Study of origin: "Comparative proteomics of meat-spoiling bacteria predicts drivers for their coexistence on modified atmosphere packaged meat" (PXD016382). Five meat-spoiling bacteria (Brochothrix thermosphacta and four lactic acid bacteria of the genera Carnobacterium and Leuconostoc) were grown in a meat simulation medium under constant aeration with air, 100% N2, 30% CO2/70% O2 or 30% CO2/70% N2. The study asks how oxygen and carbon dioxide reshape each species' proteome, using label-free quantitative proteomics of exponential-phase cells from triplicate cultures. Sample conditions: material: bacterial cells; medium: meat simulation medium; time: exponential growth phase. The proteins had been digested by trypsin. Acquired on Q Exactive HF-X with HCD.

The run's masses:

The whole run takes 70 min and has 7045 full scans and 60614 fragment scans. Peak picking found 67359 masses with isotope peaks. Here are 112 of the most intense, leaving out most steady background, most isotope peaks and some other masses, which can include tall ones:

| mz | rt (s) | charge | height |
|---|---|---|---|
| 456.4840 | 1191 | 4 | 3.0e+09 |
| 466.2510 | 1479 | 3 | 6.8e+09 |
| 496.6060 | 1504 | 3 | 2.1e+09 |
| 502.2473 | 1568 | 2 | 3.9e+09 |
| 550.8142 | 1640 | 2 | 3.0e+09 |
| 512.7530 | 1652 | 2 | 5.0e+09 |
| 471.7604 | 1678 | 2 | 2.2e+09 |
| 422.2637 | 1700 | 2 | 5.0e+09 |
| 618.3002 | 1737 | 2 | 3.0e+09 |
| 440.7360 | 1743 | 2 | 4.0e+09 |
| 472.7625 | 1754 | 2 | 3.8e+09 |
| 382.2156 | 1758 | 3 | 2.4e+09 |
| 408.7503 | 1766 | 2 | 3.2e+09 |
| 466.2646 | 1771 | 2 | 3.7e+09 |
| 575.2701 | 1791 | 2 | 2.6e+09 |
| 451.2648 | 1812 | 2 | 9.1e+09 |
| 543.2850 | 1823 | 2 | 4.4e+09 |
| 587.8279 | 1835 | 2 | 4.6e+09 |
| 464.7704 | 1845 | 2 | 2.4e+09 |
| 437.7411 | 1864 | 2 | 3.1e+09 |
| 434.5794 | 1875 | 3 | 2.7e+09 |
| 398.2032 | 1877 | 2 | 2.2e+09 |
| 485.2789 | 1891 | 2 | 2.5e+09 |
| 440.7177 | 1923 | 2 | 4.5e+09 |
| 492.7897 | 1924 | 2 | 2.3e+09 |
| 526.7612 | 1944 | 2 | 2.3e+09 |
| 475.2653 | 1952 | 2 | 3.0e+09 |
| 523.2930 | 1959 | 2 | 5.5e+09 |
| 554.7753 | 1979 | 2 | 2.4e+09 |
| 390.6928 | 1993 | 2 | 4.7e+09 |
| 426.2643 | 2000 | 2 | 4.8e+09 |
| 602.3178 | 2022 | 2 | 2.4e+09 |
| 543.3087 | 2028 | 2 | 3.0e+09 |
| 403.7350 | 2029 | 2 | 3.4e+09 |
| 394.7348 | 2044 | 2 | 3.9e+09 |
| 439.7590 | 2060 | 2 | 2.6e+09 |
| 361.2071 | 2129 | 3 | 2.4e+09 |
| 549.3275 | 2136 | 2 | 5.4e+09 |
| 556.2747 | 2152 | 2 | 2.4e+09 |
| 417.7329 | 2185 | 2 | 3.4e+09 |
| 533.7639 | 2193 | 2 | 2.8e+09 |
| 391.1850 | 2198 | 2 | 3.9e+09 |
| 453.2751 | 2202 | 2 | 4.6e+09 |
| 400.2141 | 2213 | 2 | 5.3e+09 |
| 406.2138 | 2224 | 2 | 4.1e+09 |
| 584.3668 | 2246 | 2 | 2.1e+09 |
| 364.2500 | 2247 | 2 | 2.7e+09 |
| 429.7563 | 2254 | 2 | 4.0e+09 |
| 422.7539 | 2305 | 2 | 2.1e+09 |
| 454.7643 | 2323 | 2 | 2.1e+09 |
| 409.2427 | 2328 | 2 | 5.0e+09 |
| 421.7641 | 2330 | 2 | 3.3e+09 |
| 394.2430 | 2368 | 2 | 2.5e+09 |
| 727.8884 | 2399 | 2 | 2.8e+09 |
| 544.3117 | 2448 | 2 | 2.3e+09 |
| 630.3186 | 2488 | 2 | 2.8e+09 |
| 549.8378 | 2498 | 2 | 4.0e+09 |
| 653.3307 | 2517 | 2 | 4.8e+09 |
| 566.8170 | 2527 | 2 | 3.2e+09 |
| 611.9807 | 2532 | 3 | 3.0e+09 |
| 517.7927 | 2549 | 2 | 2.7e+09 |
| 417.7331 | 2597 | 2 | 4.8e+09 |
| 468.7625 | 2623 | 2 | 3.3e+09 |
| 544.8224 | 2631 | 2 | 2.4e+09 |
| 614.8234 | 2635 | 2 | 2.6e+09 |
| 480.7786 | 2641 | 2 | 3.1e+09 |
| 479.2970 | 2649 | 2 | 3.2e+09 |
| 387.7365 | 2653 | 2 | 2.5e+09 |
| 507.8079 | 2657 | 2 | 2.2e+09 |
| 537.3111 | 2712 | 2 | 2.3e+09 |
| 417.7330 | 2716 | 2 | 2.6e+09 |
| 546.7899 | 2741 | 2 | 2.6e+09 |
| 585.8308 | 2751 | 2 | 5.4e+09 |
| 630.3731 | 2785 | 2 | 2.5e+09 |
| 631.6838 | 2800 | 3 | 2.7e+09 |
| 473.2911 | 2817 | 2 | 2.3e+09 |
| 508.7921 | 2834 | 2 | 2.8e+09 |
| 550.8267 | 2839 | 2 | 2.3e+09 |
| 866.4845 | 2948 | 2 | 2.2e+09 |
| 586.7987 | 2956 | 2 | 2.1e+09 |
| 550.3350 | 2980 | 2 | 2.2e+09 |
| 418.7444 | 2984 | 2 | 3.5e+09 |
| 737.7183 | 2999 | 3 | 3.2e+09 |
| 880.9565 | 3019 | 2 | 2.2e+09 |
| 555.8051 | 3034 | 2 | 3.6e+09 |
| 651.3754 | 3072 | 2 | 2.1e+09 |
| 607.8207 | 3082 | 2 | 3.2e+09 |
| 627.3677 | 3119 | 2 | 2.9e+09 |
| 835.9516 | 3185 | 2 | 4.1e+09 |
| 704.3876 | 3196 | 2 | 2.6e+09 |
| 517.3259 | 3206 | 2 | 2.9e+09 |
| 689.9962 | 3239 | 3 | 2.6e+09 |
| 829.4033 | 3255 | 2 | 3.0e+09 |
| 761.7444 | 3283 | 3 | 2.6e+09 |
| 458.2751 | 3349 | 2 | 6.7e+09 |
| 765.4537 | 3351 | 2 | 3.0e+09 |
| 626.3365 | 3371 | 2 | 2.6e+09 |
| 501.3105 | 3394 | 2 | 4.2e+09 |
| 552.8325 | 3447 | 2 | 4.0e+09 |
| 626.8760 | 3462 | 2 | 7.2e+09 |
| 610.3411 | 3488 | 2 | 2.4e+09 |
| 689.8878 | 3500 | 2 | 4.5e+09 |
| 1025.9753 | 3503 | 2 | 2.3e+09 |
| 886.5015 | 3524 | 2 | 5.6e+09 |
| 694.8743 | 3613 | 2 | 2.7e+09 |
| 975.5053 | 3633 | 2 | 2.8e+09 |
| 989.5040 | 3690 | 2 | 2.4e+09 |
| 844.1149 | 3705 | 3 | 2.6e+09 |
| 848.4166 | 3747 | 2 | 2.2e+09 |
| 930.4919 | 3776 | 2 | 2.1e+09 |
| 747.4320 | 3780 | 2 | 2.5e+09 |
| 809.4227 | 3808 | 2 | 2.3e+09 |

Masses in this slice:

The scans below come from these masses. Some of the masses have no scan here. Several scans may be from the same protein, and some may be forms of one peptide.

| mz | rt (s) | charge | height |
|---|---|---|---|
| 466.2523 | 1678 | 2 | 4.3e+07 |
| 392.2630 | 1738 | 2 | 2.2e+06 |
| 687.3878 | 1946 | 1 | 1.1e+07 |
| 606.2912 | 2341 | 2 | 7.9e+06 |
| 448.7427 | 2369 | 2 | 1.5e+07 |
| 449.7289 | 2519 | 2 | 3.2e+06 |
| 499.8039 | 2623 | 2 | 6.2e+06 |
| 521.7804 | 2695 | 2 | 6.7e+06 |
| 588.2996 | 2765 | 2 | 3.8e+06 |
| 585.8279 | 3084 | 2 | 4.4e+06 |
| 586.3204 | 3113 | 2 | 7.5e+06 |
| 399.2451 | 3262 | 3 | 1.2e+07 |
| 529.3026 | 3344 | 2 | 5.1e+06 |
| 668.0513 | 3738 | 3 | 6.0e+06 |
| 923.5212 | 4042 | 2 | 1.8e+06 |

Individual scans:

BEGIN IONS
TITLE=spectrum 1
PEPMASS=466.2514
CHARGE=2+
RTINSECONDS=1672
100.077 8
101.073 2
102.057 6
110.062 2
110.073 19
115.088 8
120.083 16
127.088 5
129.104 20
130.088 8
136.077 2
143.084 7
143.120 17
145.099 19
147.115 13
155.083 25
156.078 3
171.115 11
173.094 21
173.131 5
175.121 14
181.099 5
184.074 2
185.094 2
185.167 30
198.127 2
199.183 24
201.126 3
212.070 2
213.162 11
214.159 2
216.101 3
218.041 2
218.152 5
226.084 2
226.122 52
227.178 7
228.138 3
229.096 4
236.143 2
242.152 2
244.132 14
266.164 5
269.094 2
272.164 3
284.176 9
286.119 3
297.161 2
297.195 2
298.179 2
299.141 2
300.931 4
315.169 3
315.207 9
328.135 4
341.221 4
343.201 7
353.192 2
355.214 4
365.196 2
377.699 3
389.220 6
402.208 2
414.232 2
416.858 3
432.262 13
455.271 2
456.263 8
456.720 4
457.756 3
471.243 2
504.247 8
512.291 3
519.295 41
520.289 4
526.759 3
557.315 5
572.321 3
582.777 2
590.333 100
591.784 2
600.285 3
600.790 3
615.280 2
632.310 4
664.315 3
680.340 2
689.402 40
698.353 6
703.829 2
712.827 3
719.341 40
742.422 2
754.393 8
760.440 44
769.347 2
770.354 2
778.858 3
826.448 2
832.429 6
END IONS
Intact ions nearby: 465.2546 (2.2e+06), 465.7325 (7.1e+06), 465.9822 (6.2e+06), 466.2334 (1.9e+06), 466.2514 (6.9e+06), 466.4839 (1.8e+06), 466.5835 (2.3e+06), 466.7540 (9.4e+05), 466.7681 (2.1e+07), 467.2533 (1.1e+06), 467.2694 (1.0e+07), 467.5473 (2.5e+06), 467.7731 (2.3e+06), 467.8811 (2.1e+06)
Matched peaks: y1 +R = 175.121 | y3 +VD = 389.220 | y4 +D = 504.247 | y5 +Q = 632.310 | y6 +S = 719.341 | y7 +L = 832.429 | b2 +VL = 213.162 | y5-NH3 = 615.280 | a2 = 185.167 | Q immonium = 101.073
Peptide call: VLSQDVDR
ID confidence: probable, 90%
Protein: Glycosyltransferase family 2 protein (C122C_0349, A0A9Q3XUX3)

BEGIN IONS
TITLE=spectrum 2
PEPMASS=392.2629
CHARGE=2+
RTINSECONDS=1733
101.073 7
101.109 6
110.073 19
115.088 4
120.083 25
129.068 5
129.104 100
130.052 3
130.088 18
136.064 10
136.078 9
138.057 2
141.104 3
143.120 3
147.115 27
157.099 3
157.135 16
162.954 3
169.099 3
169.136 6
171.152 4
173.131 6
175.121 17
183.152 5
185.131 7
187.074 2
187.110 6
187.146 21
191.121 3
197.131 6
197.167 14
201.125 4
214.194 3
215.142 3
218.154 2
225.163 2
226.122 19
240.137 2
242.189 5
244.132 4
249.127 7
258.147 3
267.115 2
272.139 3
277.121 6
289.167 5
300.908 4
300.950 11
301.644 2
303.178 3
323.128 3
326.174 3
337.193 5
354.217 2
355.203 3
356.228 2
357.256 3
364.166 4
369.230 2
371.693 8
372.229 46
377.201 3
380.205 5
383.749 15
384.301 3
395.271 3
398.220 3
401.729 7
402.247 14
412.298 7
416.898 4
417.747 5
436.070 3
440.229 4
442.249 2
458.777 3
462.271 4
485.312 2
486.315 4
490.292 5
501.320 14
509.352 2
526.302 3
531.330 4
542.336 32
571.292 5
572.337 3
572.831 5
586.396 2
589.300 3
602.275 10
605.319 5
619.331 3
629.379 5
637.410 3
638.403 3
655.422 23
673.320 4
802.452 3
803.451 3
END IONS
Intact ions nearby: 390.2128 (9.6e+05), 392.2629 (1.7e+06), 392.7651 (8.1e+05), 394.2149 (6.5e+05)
Matched peaks: y1 +K = 147.115 | y3 +PQ = 372.229 | y4 +L = 485.312 | y5 +G = 542.336 | y6 +I = 655.422 | b2 +KI = 242.189 | b4 +GL = 412.298 | b5 +P = 509.352 | b6 +Q = 637.410 | y1-H2O = 129.104 | y1-NH3 = 130.088 | y2-NH3 = 258.147 | y3-H2O = 354.217 | y3-NH3 = 355.203 | b2-NH3 = 225.163 | b4-NH3 = 395.271 | a1 = 101.109 | a2 = 214.194 | a4 = 384.301 | prec-NH3++ = 383.749 | Q immonium = 101.073
Peptide call: KIGLPQK
ID confidence: secure, 99%
Protein: Glycosyltransferase family 2 protein (C122C_0349, A0A9Q3XUX3)

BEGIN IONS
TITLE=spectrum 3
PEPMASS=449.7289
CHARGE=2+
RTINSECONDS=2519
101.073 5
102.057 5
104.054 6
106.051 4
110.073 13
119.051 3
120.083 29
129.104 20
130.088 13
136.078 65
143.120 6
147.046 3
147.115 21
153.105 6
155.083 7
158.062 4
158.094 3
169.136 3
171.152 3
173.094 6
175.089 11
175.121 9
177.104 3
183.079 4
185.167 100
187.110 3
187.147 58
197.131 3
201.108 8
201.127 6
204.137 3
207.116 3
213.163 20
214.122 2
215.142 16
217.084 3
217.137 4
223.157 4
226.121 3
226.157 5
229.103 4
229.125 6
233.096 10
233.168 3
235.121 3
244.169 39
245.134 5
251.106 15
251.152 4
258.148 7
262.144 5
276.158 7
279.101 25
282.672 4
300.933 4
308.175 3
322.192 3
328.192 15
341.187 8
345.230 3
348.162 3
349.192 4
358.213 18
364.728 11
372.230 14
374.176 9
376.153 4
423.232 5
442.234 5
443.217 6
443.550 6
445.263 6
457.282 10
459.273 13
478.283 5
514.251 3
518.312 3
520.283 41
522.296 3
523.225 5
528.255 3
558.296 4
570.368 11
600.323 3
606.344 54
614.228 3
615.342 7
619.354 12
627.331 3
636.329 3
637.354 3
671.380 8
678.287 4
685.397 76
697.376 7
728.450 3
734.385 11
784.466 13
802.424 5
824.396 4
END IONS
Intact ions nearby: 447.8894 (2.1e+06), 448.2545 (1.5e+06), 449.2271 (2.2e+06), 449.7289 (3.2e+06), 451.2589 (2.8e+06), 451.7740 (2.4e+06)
Matched peaks: nothing assigned
Peptide call: no peptide assigned

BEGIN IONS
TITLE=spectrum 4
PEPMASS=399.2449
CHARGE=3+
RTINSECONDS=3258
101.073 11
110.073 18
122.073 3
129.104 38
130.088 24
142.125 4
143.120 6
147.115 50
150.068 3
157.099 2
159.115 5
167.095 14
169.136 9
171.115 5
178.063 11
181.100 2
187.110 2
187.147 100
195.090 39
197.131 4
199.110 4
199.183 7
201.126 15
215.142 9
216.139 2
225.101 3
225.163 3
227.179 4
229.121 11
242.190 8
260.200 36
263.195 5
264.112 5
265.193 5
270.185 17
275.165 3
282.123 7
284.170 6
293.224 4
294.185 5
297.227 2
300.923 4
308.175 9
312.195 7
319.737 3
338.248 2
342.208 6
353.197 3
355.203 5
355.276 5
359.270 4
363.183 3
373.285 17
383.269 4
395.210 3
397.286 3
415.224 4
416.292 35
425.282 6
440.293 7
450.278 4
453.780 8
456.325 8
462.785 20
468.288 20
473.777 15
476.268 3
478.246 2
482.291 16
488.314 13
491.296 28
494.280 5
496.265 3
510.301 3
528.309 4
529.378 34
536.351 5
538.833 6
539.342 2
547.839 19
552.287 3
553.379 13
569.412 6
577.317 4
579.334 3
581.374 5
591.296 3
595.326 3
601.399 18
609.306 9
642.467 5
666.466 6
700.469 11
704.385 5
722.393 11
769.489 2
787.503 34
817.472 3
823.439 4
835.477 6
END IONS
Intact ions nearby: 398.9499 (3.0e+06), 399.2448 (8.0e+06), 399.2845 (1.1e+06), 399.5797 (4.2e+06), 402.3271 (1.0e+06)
Matched peaks: y1 +K = 147.115 | y2 +L = 260.200 | y3 +L = 373.285 | y3++ = 187.147 | y4 +D = 488.314 | y5 +L = 601.399 | y6 +V = 700.469 | y7 +S = 787.503 | y8++ +H = 462.785 | y9++ +G = 491.296 | y10++ +L = 547.839 | b2 +TL = 215.142 | b6 = 595.326 | b8 +LD = 823.439 | y1-H2O = 129.104 | y1-NH3 = 130.088 | y3-H2O = 355.276 | y7-H2O = 769.489 | y8-H2O++ = 453.780 | y9-H2O++ = 482.291 | y10-H2O++ = 538.833 | b2-H2O = 197.131 | b5-H2O = 478.246 | b6-H2O = 577.317 | int. LG-CO = 143.120 | int. SV-CO = 159.115 | int. GH-CO = 167.095 | int. LG = 171.115 | int. SV = 187.110 | int. GH = 195.090 | int. LL-CO = 199.183 | int. LD-CO = 201.126 | int. HS = 225.101 | int. LL = 227.179 | int. LD = 229.121 | int. GHS-H2O = 264.112 | int. GHS = 282.123 | int. LGH = 308.175 | int. LDL = 342.208 | int. LGHS = 395.210 | int. SVLD = 415.224 | H immonium = 110.073
Peptide call: TLGHSVLDLLK
ID confidence: secure, 99%
Protein: Glycosyltransferase family 2 protein (C122C_0349, A0A9Q3XUX3)
Likely co-fragmented peptide: IKPTLILGVLK (3+), giving b2 = 242.190 | y3 = 359.270 | y4 = 416.292 | b4 = 440.293 | y5 = 529.378 | b5 = 553.379 | y6 = 642.467 | b6 = 666.466

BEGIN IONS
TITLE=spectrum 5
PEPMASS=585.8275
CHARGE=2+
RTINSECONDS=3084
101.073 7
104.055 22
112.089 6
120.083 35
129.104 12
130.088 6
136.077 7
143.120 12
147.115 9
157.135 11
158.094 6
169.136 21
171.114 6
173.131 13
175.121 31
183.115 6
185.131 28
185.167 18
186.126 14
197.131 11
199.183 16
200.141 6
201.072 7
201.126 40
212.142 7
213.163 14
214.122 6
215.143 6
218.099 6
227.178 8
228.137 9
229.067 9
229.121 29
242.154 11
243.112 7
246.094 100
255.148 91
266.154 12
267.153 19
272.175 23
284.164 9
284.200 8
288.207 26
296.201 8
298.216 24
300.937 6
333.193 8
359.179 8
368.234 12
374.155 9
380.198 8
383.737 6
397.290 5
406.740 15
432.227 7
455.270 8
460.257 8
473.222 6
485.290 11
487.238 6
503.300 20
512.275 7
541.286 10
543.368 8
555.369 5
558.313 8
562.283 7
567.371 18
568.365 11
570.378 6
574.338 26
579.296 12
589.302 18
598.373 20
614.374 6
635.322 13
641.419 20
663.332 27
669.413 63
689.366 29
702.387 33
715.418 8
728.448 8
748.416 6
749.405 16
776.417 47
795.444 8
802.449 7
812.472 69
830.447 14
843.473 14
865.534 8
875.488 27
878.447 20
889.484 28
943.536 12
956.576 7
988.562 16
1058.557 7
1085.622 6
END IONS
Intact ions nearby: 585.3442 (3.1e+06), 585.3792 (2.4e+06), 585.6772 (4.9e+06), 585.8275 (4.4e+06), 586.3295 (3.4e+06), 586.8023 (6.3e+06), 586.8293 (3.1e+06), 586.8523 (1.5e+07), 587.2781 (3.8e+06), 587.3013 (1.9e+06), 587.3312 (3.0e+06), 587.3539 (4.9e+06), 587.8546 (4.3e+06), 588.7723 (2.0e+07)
Matched peaks: y1 +K = 147.115 | y4 +NGN = 432.227 | y7 +GLL = 715.418 | y8 +P = 812.472 | y8++ = 406.740 | b2 +MN = 246.094 | b3 +I = 359.179 | y1-H2O = 129.104 | y1-NH3 = 130.088 | y8-NH3 = 795.444 | b2-NH3 = 229.067 | a2 = 218.099 | M immonium = 104.055
Peptide call: MNIPGLLNGNK
ID confidence: secure, 99%
Protein: Glycosyltransferase family 2 protein (C122C_0349, A0A9Q3XUX3)
Likely co-fragmented peptide: RASLGLAPVSLDAGLSAR (3+), giving y1 = 175.121 | y3 = 333.193 | b5 = 485.290 | y5 = 503.300 | y6 = 574.338 | b6 = 598.373 | b7 = 669.413 | y7 = 689.366 | y8 = 802.449 | b9 = 865.534 | y9 = 889.484

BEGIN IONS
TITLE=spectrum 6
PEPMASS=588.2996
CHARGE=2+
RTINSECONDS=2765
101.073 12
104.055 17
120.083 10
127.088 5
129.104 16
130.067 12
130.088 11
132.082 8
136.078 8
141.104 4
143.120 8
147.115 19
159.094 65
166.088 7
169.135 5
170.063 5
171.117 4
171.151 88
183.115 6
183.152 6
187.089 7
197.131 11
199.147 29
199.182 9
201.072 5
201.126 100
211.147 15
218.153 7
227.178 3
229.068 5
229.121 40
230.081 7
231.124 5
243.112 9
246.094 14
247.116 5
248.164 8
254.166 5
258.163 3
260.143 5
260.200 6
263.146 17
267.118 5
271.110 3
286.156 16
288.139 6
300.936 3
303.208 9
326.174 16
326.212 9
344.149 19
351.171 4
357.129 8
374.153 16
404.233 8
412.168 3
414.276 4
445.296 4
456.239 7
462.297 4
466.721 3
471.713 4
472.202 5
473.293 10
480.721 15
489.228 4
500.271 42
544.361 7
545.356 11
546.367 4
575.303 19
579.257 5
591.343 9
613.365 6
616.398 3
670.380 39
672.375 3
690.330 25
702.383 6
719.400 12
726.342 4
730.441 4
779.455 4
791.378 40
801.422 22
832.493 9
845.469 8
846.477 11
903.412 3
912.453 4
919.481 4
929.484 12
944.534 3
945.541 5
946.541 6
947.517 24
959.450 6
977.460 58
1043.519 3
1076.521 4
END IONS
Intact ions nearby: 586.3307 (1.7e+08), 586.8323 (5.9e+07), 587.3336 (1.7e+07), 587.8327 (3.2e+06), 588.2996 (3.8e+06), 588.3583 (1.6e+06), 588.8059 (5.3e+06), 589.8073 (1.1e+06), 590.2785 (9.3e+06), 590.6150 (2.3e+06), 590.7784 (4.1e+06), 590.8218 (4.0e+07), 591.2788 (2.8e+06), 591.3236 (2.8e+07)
Matched peaks: y1 +K = 147.115 | y2 +A = 218.153 | y3 +W = 404.233 | y5 +GN = 575.303 | y6 +D = 690.330 | y7 +T = 791.378 | y8 +W = 977.460 | y9 +V = 1076.521 | b2 +VV = 199.147 | y1-H2O = 129.104 | y1-NH3 = 130.088 | y2-NH3 = 201.126 | y4-H2O = 500.271 | y8-H2O = 959.450 | y8-NH3++ = 480.721 | a2 = 171.151 | int. VW-CO = 258.163 | int. WT-CO = 260.143 | int. VW = 286.156 | int. WT = 288.139 | W immonium = 159.094
Peptide call: VVWTDGNWAK
ID confidence: probable, 90%
Protein: Glycosyltransferase family 2 protein (C122C_0349, A0A9Q3XUX3)
Likely co-fragmented peptide: DLDLQETITK (2+), giving b2 = 229.121 | y2 = 248.164 | b3 = 344.149 | y4 = 462.297 | y5 = 591.343 | y6 = 719.400 | y7 = 832.493 | y8 = 947.517

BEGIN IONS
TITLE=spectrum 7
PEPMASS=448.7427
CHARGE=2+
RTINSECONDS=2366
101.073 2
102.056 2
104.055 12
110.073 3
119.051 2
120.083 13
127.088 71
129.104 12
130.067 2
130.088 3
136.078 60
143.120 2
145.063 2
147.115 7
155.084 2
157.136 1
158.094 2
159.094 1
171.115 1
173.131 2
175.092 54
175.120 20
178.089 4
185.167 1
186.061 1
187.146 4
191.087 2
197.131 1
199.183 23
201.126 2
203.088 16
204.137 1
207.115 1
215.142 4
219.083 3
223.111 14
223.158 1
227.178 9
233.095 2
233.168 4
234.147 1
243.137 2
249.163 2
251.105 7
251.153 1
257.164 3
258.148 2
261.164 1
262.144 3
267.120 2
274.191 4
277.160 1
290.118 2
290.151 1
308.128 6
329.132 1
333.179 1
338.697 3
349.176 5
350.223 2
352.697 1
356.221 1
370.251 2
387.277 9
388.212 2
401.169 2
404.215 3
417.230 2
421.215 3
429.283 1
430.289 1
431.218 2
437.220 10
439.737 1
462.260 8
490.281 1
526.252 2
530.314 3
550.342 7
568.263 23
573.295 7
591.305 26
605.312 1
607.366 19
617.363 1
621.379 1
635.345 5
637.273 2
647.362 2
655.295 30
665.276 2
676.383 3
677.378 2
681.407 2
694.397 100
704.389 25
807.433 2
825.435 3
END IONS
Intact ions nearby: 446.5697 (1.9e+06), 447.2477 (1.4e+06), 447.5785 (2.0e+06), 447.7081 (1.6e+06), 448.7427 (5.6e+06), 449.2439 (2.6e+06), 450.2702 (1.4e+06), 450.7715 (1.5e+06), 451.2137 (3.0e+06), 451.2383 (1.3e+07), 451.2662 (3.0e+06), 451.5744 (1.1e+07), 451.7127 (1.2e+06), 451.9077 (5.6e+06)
Matched peaks: y1 +R = 175.120 | y2 +V = 274.191 | y3 +L = 387.277 | y4 +Y = 550.342 | y5 +G = 607.366 | y6 +S = 694.397 | y7 +M = 825.435 | b2 +AM = 203.088 | b3 +S = 290.118 | y1-NH3 = 158.094 | y2-NH3 = 257.164 | y3-NH3 = 370.251 | y6-H2O = 676.383 | y6-H2O++ = 338.697 | y7-H2O = 807.433 | y7-H2O++ = 404.215 | b4-H2O = 329.132 | a2 = 175.092 | prec-H2O++ = 439.737 | int. SG = 145.063 | int. MS-CO = 191.087 | int. MS = 219.083 | int. YL-CO = 249.163 | int. YL = 277.160 | int. SGY = 308.128 | int. SGYL = 421.215 | M immonium = 104.055 | Y immonium = 136.078
Peptide call: AMSGYLVR
ID confidence: secure, 99%
Protein: Glycosyltransferase family 2 protein (C122C_0349, A0A9Q3XUX3)

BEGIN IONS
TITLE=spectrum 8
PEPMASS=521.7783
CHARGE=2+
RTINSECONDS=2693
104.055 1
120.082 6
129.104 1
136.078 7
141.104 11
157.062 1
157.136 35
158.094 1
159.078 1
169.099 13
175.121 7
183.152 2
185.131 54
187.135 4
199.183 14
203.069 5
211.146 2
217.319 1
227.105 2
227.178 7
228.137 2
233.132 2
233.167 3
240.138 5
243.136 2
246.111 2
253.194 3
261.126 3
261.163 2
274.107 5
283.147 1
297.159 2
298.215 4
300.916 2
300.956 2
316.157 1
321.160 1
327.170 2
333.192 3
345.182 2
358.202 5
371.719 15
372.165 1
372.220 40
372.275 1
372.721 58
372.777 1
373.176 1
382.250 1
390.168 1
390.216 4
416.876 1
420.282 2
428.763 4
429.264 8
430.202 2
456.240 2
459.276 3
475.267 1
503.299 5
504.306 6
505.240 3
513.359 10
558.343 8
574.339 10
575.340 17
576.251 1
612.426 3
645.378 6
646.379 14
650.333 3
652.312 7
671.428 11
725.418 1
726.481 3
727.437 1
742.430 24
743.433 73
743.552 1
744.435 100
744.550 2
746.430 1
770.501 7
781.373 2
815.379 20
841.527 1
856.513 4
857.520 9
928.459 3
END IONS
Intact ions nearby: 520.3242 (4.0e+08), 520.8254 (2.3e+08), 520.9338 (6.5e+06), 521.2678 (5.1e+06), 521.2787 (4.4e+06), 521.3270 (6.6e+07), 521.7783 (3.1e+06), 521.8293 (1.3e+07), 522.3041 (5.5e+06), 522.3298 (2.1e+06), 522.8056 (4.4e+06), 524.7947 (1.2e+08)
Matched peaks: y1 +R = 175.121 | y3 +QS = 390.216 | y4 +D = 505.240 | y5 +F = 652.312 | y6 +Y = 815.379 | y7 +L = 928.459 | b2 +IL = 227.178 | y1-NH3 = 158.094 | a2 = 199.183 | F immonium = 120.082 | Y immonium = 136.078
Peptide call: ILYFDQSR selected as M+1
ID confidence: probable, 85%
Protein: Predicted phosphoesterase or phosphohydrolase (C122C_0439, A0ABP2B4C1)

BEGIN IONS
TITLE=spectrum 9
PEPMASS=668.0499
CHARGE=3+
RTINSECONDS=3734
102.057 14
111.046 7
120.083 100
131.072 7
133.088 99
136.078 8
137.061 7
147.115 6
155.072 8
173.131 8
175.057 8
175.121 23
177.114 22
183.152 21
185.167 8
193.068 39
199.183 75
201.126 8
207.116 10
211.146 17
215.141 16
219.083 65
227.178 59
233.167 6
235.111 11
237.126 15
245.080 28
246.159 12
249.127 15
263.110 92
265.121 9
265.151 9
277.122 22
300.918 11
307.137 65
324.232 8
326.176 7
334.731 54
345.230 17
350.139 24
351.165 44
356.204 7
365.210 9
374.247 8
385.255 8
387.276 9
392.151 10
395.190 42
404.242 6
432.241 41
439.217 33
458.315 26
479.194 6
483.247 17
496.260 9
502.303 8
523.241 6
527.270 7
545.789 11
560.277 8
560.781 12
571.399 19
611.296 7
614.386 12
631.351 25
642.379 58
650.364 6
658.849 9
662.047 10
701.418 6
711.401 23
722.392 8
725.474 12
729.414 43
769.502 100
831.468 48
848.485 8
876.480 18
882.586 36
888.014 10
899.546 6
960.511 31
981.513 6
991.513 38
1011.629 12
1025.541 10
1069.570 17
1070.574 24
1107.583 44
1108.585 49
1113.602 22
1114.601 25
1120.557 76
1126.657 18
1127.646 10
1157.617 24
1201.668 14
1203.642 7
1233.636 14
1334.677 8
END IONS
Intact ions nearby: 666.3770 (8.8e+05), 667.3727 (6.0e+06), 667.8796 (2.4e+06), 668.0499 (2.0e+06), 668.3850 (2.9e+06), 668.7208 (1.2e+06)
Matched peaks: y1 +R = 175.121 | y2 +A = 246.159 | y3 +V = 345.230 | y4 +L = 458.315 | y5 +L = 571.399 | y6++ +P = 334.731 | y7 +T = 769.502 | y7++ = 385.255 | y8 +L = 882.586 | y9 +E = 1011.629 | y10 +D = 1126.657 | b4 = 432.241 | b5++ +P = 265.151 | b6 +I = 642.379 | b7 +S = 729.414 | b7++ = 365.210 | b8 +F = 876.480 | b9 +D = 991.513 | b9++ = 496.260 | b10 +E = 1120.557 | b10++ = 560.781 | b11 +L = 1233.636 | b12 +T = 1334.677 | b7-H2O = 711.401 | b7-H2O++ = 356.204 | b12-H2O++ = 658.849 | a4 = 404.242 | a6 = 614.386 | a7 = 701.418 | a8 = 848.485 | prec-H2O+++ = 662.047 | int. PLL = 324.232 | int. SFD = 350.139 | int. FDE = 392.151 | int. PISFD = 560.277 | E immonium = 102.057 | F immonium = 120.083
Peptide call: RFGAPISFDELTPLLVAR
ID confidence: secure, 99%
Protein: Predicted phosphoesterase or phosphohydrolase (C122C_0439, A0ABP2B4C1)

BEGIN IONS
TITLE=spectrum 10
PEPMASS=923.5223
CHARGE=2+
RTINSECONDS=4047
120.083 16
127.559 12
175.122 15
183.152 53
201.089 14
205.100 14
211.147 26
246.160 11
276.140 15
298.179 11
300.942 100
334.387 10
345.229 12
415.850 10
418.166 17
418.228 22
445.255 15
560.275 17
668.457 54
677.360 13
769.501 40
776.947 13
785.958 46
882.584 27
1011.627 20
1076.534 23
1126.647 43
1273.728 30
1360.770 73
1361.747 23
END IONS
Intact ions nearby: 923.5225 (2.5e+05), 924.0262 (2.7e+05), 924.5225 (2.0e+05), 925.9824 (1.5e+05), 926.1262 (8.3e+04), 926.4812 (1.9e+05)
Relative to scan 9, this peptide measures about 156.10 Da lighter. The peaks in common include scan 9's y1, y2, y3, y7, y8, y9 and y10. Shifted by that mass: scan 9's b4 to 276.140 (b3 here).
Matched peaks: y1 +R = 175.122 | y2 +A = 246.160 | y3 +V = 345.229 | y6 +PLL = 668.457 | y7 +T = 769.501 | y8 +L = 882.584 | y9 +E = 1011.627 | y10 +D = 1126.647 | y11 +F = 1273.728 | y12 +S = 1360.770 | y14++ +PI = 785.958 | b2 +FG = 205.100 | b3 +A = 276.140 | y14-H2O++ = 776.947 | int. PI-CO = 183.152 | int. PI = 211.147 | int. PIS = 298.179 | int. PISFD = 560.275 | F immonium = 120.083
Peptide call: FGAPISFDELTPLLVAR
ID confidence: secure, 99%
Protein: Predicted phosphoesterase or phosphohydrolase (C122C_0439, A0ABP2B4C1)

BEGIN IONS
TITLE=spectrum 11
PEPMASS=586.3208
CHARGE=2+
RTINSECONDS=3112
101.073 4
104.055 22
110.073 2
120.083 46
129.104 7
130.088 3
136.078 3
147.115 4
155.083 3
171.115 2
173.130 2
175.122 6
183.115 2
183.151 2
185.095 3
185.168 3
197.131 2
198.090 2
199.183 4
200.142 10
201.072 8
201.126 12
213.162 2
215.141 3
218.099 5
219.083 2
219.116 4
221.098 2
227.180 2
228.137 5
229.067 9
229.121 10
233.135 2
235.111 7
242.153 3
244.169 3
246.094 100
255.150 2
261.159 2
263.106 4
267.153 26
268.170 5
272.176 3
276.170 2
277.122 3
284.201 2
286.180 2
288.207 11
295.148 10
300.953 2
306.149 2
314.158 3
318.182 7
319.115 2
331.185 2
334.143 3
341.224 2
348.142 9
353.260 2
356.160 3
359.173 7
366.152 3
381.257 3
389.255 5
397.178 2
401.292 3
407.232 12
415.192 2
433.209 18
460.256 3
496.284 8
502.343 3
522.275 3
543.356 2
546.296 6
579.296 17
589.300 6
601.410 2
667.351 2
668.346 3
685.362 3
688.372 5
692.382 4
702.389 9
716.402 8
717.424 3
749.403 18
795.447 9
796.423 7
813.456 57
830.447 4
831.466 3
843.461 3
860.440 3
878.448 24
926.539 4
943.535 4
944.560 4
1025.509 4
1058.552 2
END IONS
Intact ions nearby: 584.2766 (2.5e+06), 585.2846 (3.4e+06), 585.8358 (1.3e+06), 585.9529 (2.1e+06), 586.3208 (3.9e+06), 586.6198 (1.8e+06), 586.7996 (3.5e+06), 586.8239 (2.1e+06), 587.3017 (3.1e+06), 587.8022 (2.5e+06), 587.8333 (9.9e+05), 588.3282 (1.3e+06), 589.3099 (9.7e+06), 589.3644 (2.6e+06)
Relative to scan 5, this peptide measures about 0.99 Da heavier. Recurring here: that scan's b2 and y1. Moved by the same mass, divided by the ion's charge: scan 5's y4 to 433.209, y7 to 716.402, y8 to 813.456, y8++ to 407.232.
Matched peaks: y1 +K = 147.115 | y2 +N = 261.159 | y3 +G = 318.182 | y4 +N[+0.9840] = 433.209 | y5 +L = 546.296 | y7 +GL = 716.402 | y8 +P = 813.456 | y8++ = 407.232 | y9 +I = 926.539 | b2 +MN = 246.094 | y1-H2O = 129.104 | y1-NH3 = 130.088 | y8-NH3 = 796.423 | b2-NH3 = 229.067 | a2 = 218.099 | a3 = 331.185 | int. IPG = 268.170 | int. GLL = 284.201 | int. IPGL = 381.257 | int. PGLLN[+0.9840] = 496.284 | M immonium = 104.055
Peptide call: MNIPGLLN[+0.9840]GNK
ID confidence: secure, 99%
Protein: Glycosyltransferase family 2 protein (C122C_0349, A0A9Q3XUX3)

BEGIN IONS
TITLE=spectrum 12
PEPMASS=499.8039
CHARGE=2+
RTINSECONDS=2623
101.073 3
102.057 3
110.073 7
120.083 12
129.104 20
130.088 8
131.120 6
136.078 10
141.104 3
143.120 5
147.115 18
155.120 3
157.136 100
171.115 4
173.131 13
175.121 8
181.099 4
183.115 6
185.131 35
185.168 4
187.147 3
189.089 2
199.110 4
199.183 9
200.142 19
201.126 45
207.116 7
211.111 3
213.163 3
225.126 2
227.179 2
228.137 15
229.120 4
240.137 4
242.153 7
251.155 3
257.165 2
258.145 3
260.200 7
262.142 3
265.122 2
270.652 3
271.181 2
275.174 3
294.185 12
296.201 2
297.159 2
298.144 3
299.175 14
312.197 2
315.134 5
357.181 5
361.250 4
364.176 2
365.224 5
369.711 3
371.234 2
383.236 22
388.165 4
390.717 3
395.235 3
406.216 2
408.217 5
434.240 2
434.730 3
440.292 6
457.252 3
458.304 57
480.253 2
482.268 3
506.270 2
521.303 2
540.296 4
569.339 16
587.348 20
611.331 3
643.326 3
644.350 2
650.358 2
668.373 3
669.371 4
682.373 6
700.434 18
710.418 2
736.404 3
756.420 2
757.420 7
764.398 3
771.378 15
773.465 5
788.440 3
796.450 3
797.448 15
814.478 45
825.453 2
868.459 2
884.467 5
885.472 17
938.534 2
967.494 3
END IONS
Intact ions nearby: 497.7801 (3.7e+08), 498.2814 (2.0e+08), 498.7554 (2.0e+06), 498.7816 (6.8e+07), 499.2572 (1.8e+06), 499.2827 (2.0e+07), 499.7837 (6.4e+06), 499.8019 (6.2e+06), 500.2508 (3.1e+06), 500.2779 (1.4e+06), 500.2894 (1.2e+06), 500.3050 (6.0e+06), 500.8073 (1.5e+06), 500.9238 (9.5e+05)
Matched peaks: y1 +K = 147.115 | y2 +I = 260.200 | y3 +T = 361.250 | y4 +P = 458.304 | y5 +E = 587.348 | y6 +I = 700.434 | y7 +N = 814.478 | b2 +AL = 185.131 | b3 +N = 299.175 | y1-H2O = 129.104 | y1-NH3 = 130.088 | y4-H2O = 440.292 | y5-H2O = 569.339 | y7-NH3 = 797.448 | b4-NH3 = 395.235 | a2 = 157.136 | a3 = 271.181 | int. PT-CO = 171.115 | int. PT-H2O = 181.099 | int. PT = 199.110 | int. LN-CO = 200.142 | int. LN = 228.137 | int. PTI-H2O = 294.185 | int. PTI = 312.197 | int. NIE = 357.181 | E immonium = 102.057
Peptide call: ALNIEPTIK
ID confidence: secure, 99%
Protein: Predicted phosphoesterase or phosphohydrolase (C122C_0439, A0ABP2B4C1)

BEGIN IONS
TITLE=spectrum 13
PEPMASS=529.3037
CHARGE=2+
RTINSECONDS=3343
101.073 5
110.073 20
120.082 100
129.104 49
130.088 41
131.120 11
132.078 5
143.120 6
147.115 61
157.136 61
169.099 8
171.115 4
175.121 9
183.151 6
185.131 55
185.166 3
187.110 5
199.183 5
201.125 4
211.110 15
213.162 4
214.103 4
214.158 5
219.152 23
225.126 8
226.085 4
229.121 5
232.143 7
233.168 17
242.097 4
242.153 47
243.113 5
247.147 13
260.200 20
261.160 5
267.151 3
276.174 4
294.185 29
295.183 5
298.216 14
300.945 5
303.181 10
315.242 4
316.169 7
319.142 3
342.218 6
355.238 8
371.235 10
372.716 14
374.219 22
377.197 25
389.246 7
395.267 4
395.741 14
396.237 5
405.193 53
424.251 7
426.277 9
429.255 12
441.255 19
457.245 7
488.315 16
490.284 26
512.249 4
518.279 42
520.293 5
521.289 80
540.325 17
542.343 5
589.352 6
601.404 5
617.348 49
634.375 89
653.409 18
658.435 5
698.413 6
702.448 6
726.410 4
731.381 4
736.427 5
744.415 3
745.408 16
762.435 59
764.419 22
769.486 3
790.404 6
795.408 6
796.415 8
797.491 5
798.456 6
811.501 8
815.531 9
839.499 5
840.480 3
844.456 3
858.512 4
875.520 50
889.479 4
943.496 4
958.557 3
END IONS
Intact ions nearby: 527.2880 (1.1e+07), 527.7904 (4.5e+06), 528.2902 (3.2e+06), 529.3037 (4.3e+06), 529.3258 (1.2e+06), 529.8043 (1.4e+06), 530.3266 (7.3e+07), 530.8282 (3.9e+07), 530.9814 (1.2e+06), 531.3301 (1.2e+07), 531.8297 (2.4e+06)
Matched peaks: y1 +K = 147.115 | y2 +F = 294.185 | y3 +F = 441.255 | y4 +V = 540.325 | y5 +I = 653.409 | y6++ +H = 395.741 | y7++ +G = 424.251 | b2 +LN[-17.0265] = 211.110 | b4 +GH = 405.193 | b5 +I = 518.279 | b6 +V = 617.348 | b7 +F = 764.419 | y1-H2O = 129.104 | y1-NH3 = 130.088 | y2-H2O = 276.174 | a4 = 377.197 | a5 = 490.284 | a6 = 589.352 | a7 = 736.427 | prec-H2O++ = 520.293 | H immonium = 110.073 | F immonium = 120.082
Peptide call: LN[-17.0265]GHIVFFK
ID confidence: favoured, 75%
Protein: Predicted phosphoesterase or phosphohydrolase (C122C_0439, A0ABP2B4C1), if the peptide is right

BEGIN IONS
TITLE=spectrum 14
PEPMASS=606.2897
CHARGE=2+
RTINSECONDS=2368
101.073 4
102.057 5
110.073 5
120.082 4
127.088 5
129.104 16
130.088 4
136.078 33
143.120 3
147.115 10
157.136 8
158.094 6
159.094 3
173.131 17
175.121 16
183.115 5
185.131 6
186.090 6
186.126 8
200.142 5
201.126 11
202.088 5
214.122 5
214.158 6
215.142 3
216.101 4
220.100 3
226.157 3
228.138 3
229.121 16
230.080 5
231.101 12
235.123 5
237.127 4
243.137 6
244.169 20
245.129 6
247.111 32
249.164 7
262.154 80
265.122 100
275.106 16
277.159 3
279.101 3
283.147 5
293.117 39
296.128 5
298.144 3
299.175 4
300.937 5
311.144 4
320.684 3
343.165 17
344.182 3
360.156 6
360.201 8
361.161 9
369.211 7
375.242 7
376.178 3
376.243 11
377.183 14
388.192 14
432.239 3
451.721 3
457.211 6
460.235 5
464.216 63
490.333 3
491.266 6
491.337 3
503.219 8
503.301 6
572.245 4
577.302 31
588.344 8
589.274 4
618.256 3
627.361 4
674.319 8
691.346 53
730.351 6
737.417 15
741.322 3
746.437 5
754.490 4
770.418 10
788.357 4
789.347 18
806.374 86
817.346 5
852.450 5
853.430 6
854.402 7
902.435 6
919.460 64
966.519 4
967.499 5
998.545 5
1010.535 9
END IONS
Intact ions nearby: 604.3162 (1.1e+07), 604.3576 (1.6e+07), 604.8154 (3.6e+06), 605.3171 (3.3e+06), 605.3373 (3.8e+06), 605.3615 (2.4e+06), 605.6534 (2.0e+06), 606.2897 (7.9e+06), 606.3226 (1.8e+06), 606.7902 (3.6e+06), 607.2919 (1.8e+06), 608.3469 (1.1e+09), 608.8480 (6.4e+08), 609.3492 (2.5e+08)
Matched peaks: y1 +R = 175.121 | y2 +S = 262.154 | y3 +D = 377.183 | y4 +S = 464.216 | y5 +L = 577.302 | y6 +N = 691.346 | y7 +D = 806.374 | y8 +L = 919.460 | y8++ = 460.235 | b2 +EY = 293.117 | y1-NH3 = 158.094 | y2-NH3 = 245.129 | y3-NH3 = 360.156 | y6-NH3 = 674.319 | y7-H2O = 788.357 | y7-NH3 = 789.347 | y8-NH3 = 902.435 | y8-NH3++ = 451.721 | b2-H2O = 275.106 | b3-H2O = 388.192 | b4-H2O = 503.219 | b6-H2O = 730.351 | a1 = 102.057 | a2 = 265.122 | int. LS-CO = 173.131 | int. LS-H2O = 183.115 | int. NL-CO = 200.142 | int. LS = 201.126 | int. NL = 228.138 | int. LD = 229.121 | int. DN = 230.080 | int. YL-CO = 249.164 | int. YL = 277.159 | int. LDN = 343.165 | Y immonium = 136.078
Peptide call: EYLDNLSDSR
ID confidence: secure, 99%
Protein: Glycosyltransferase family 2 protein (C122C_0349, A0A9Q3XUX3)

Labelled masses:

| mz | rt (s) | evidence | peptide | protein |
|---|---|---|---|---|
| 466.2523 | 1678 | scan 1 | VLSQDVDR | Glycosyltransferase family 2 protein (A0A9Q3XUX3) |
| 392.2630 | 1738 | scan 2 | KIGLPQK | Glycosyltransferase family 2 protein (A0A9Q3XUX3) |
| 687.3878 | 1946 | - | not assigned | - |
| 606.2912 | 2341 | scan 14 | EYLDNLSDSR | Glycosyltransferase family 2 protein (A0A9Q3XUX3) |
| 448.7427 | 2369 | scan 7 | AMSGYLVR | Glycosyltransferase family 2 protein (A0A9Q3XUX3) |
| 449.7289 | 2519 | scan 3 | not assigned | - |
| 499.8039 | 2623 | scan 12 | ALNIEPTIK | Predicted phosphoesterase or phosphohydrolase (A0ABP2B4C1) |
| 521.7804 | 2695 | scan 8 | ILYFDQSR selected as M+1 | Predicted phosphoesterase or phosphohydrolase (A0ABP2B4C1) |
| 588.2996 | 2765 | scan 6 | VVWTDGNWAK | Glycosyltransferase family 2 protein (A0A9Q3XUX3) |
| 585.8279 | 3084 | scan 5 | MNIPGLLNGNK | Glycosyltransferase family 2 protein (A0A9Q3XUX3) |
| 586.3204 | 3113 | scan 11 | MNIPGLLN[+0.9840]GNK | Glycosyltransferase family 2 protein (A0A9Q3XUX3) |
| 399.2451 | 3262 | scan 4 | TLGHSVLDLLK | Glycosyltransferase family 2 protein (A0A9Q3XUX3) |
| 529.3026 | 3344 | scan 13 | LN[-17.0265]GHIVFFK (uncertain) | Predicted phosphoesterase or phosphohydrolase (A0ABP2B4C1), if the peptide is right |
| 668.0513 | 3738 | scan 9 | RFGAPISFDELTPLLVAR | Predicted phosphoesterase or phosphohydrolase (A0ABP2B4C1) |
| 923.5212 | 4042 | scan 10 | FGAPISFDELTPLLVAR | Predicted phosphoesterase or phosphohydrolase (A0ABP2B4C1) |

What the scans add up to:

- Scans 1, 2, 4, 5, 6, 7, 11 and 14: 7 peptides of Glycosyltransferase family 2 protein (C122C_0349, A0A9Q3XUX3). These scans cover residues 26-33, 50-59, 125-145, 175-181, 199-206 and 258-268 of its 302 residues.
- Scans 8, 9, 10 and 12: 4 peptides of Predicted phosphoesterase or phosphohydrolase (C122C_0439, A0ABP2B4C1). These scans cover residues 15-22, 28-36 and 167-184 of its 286 residues. Scan 13 may belong here too.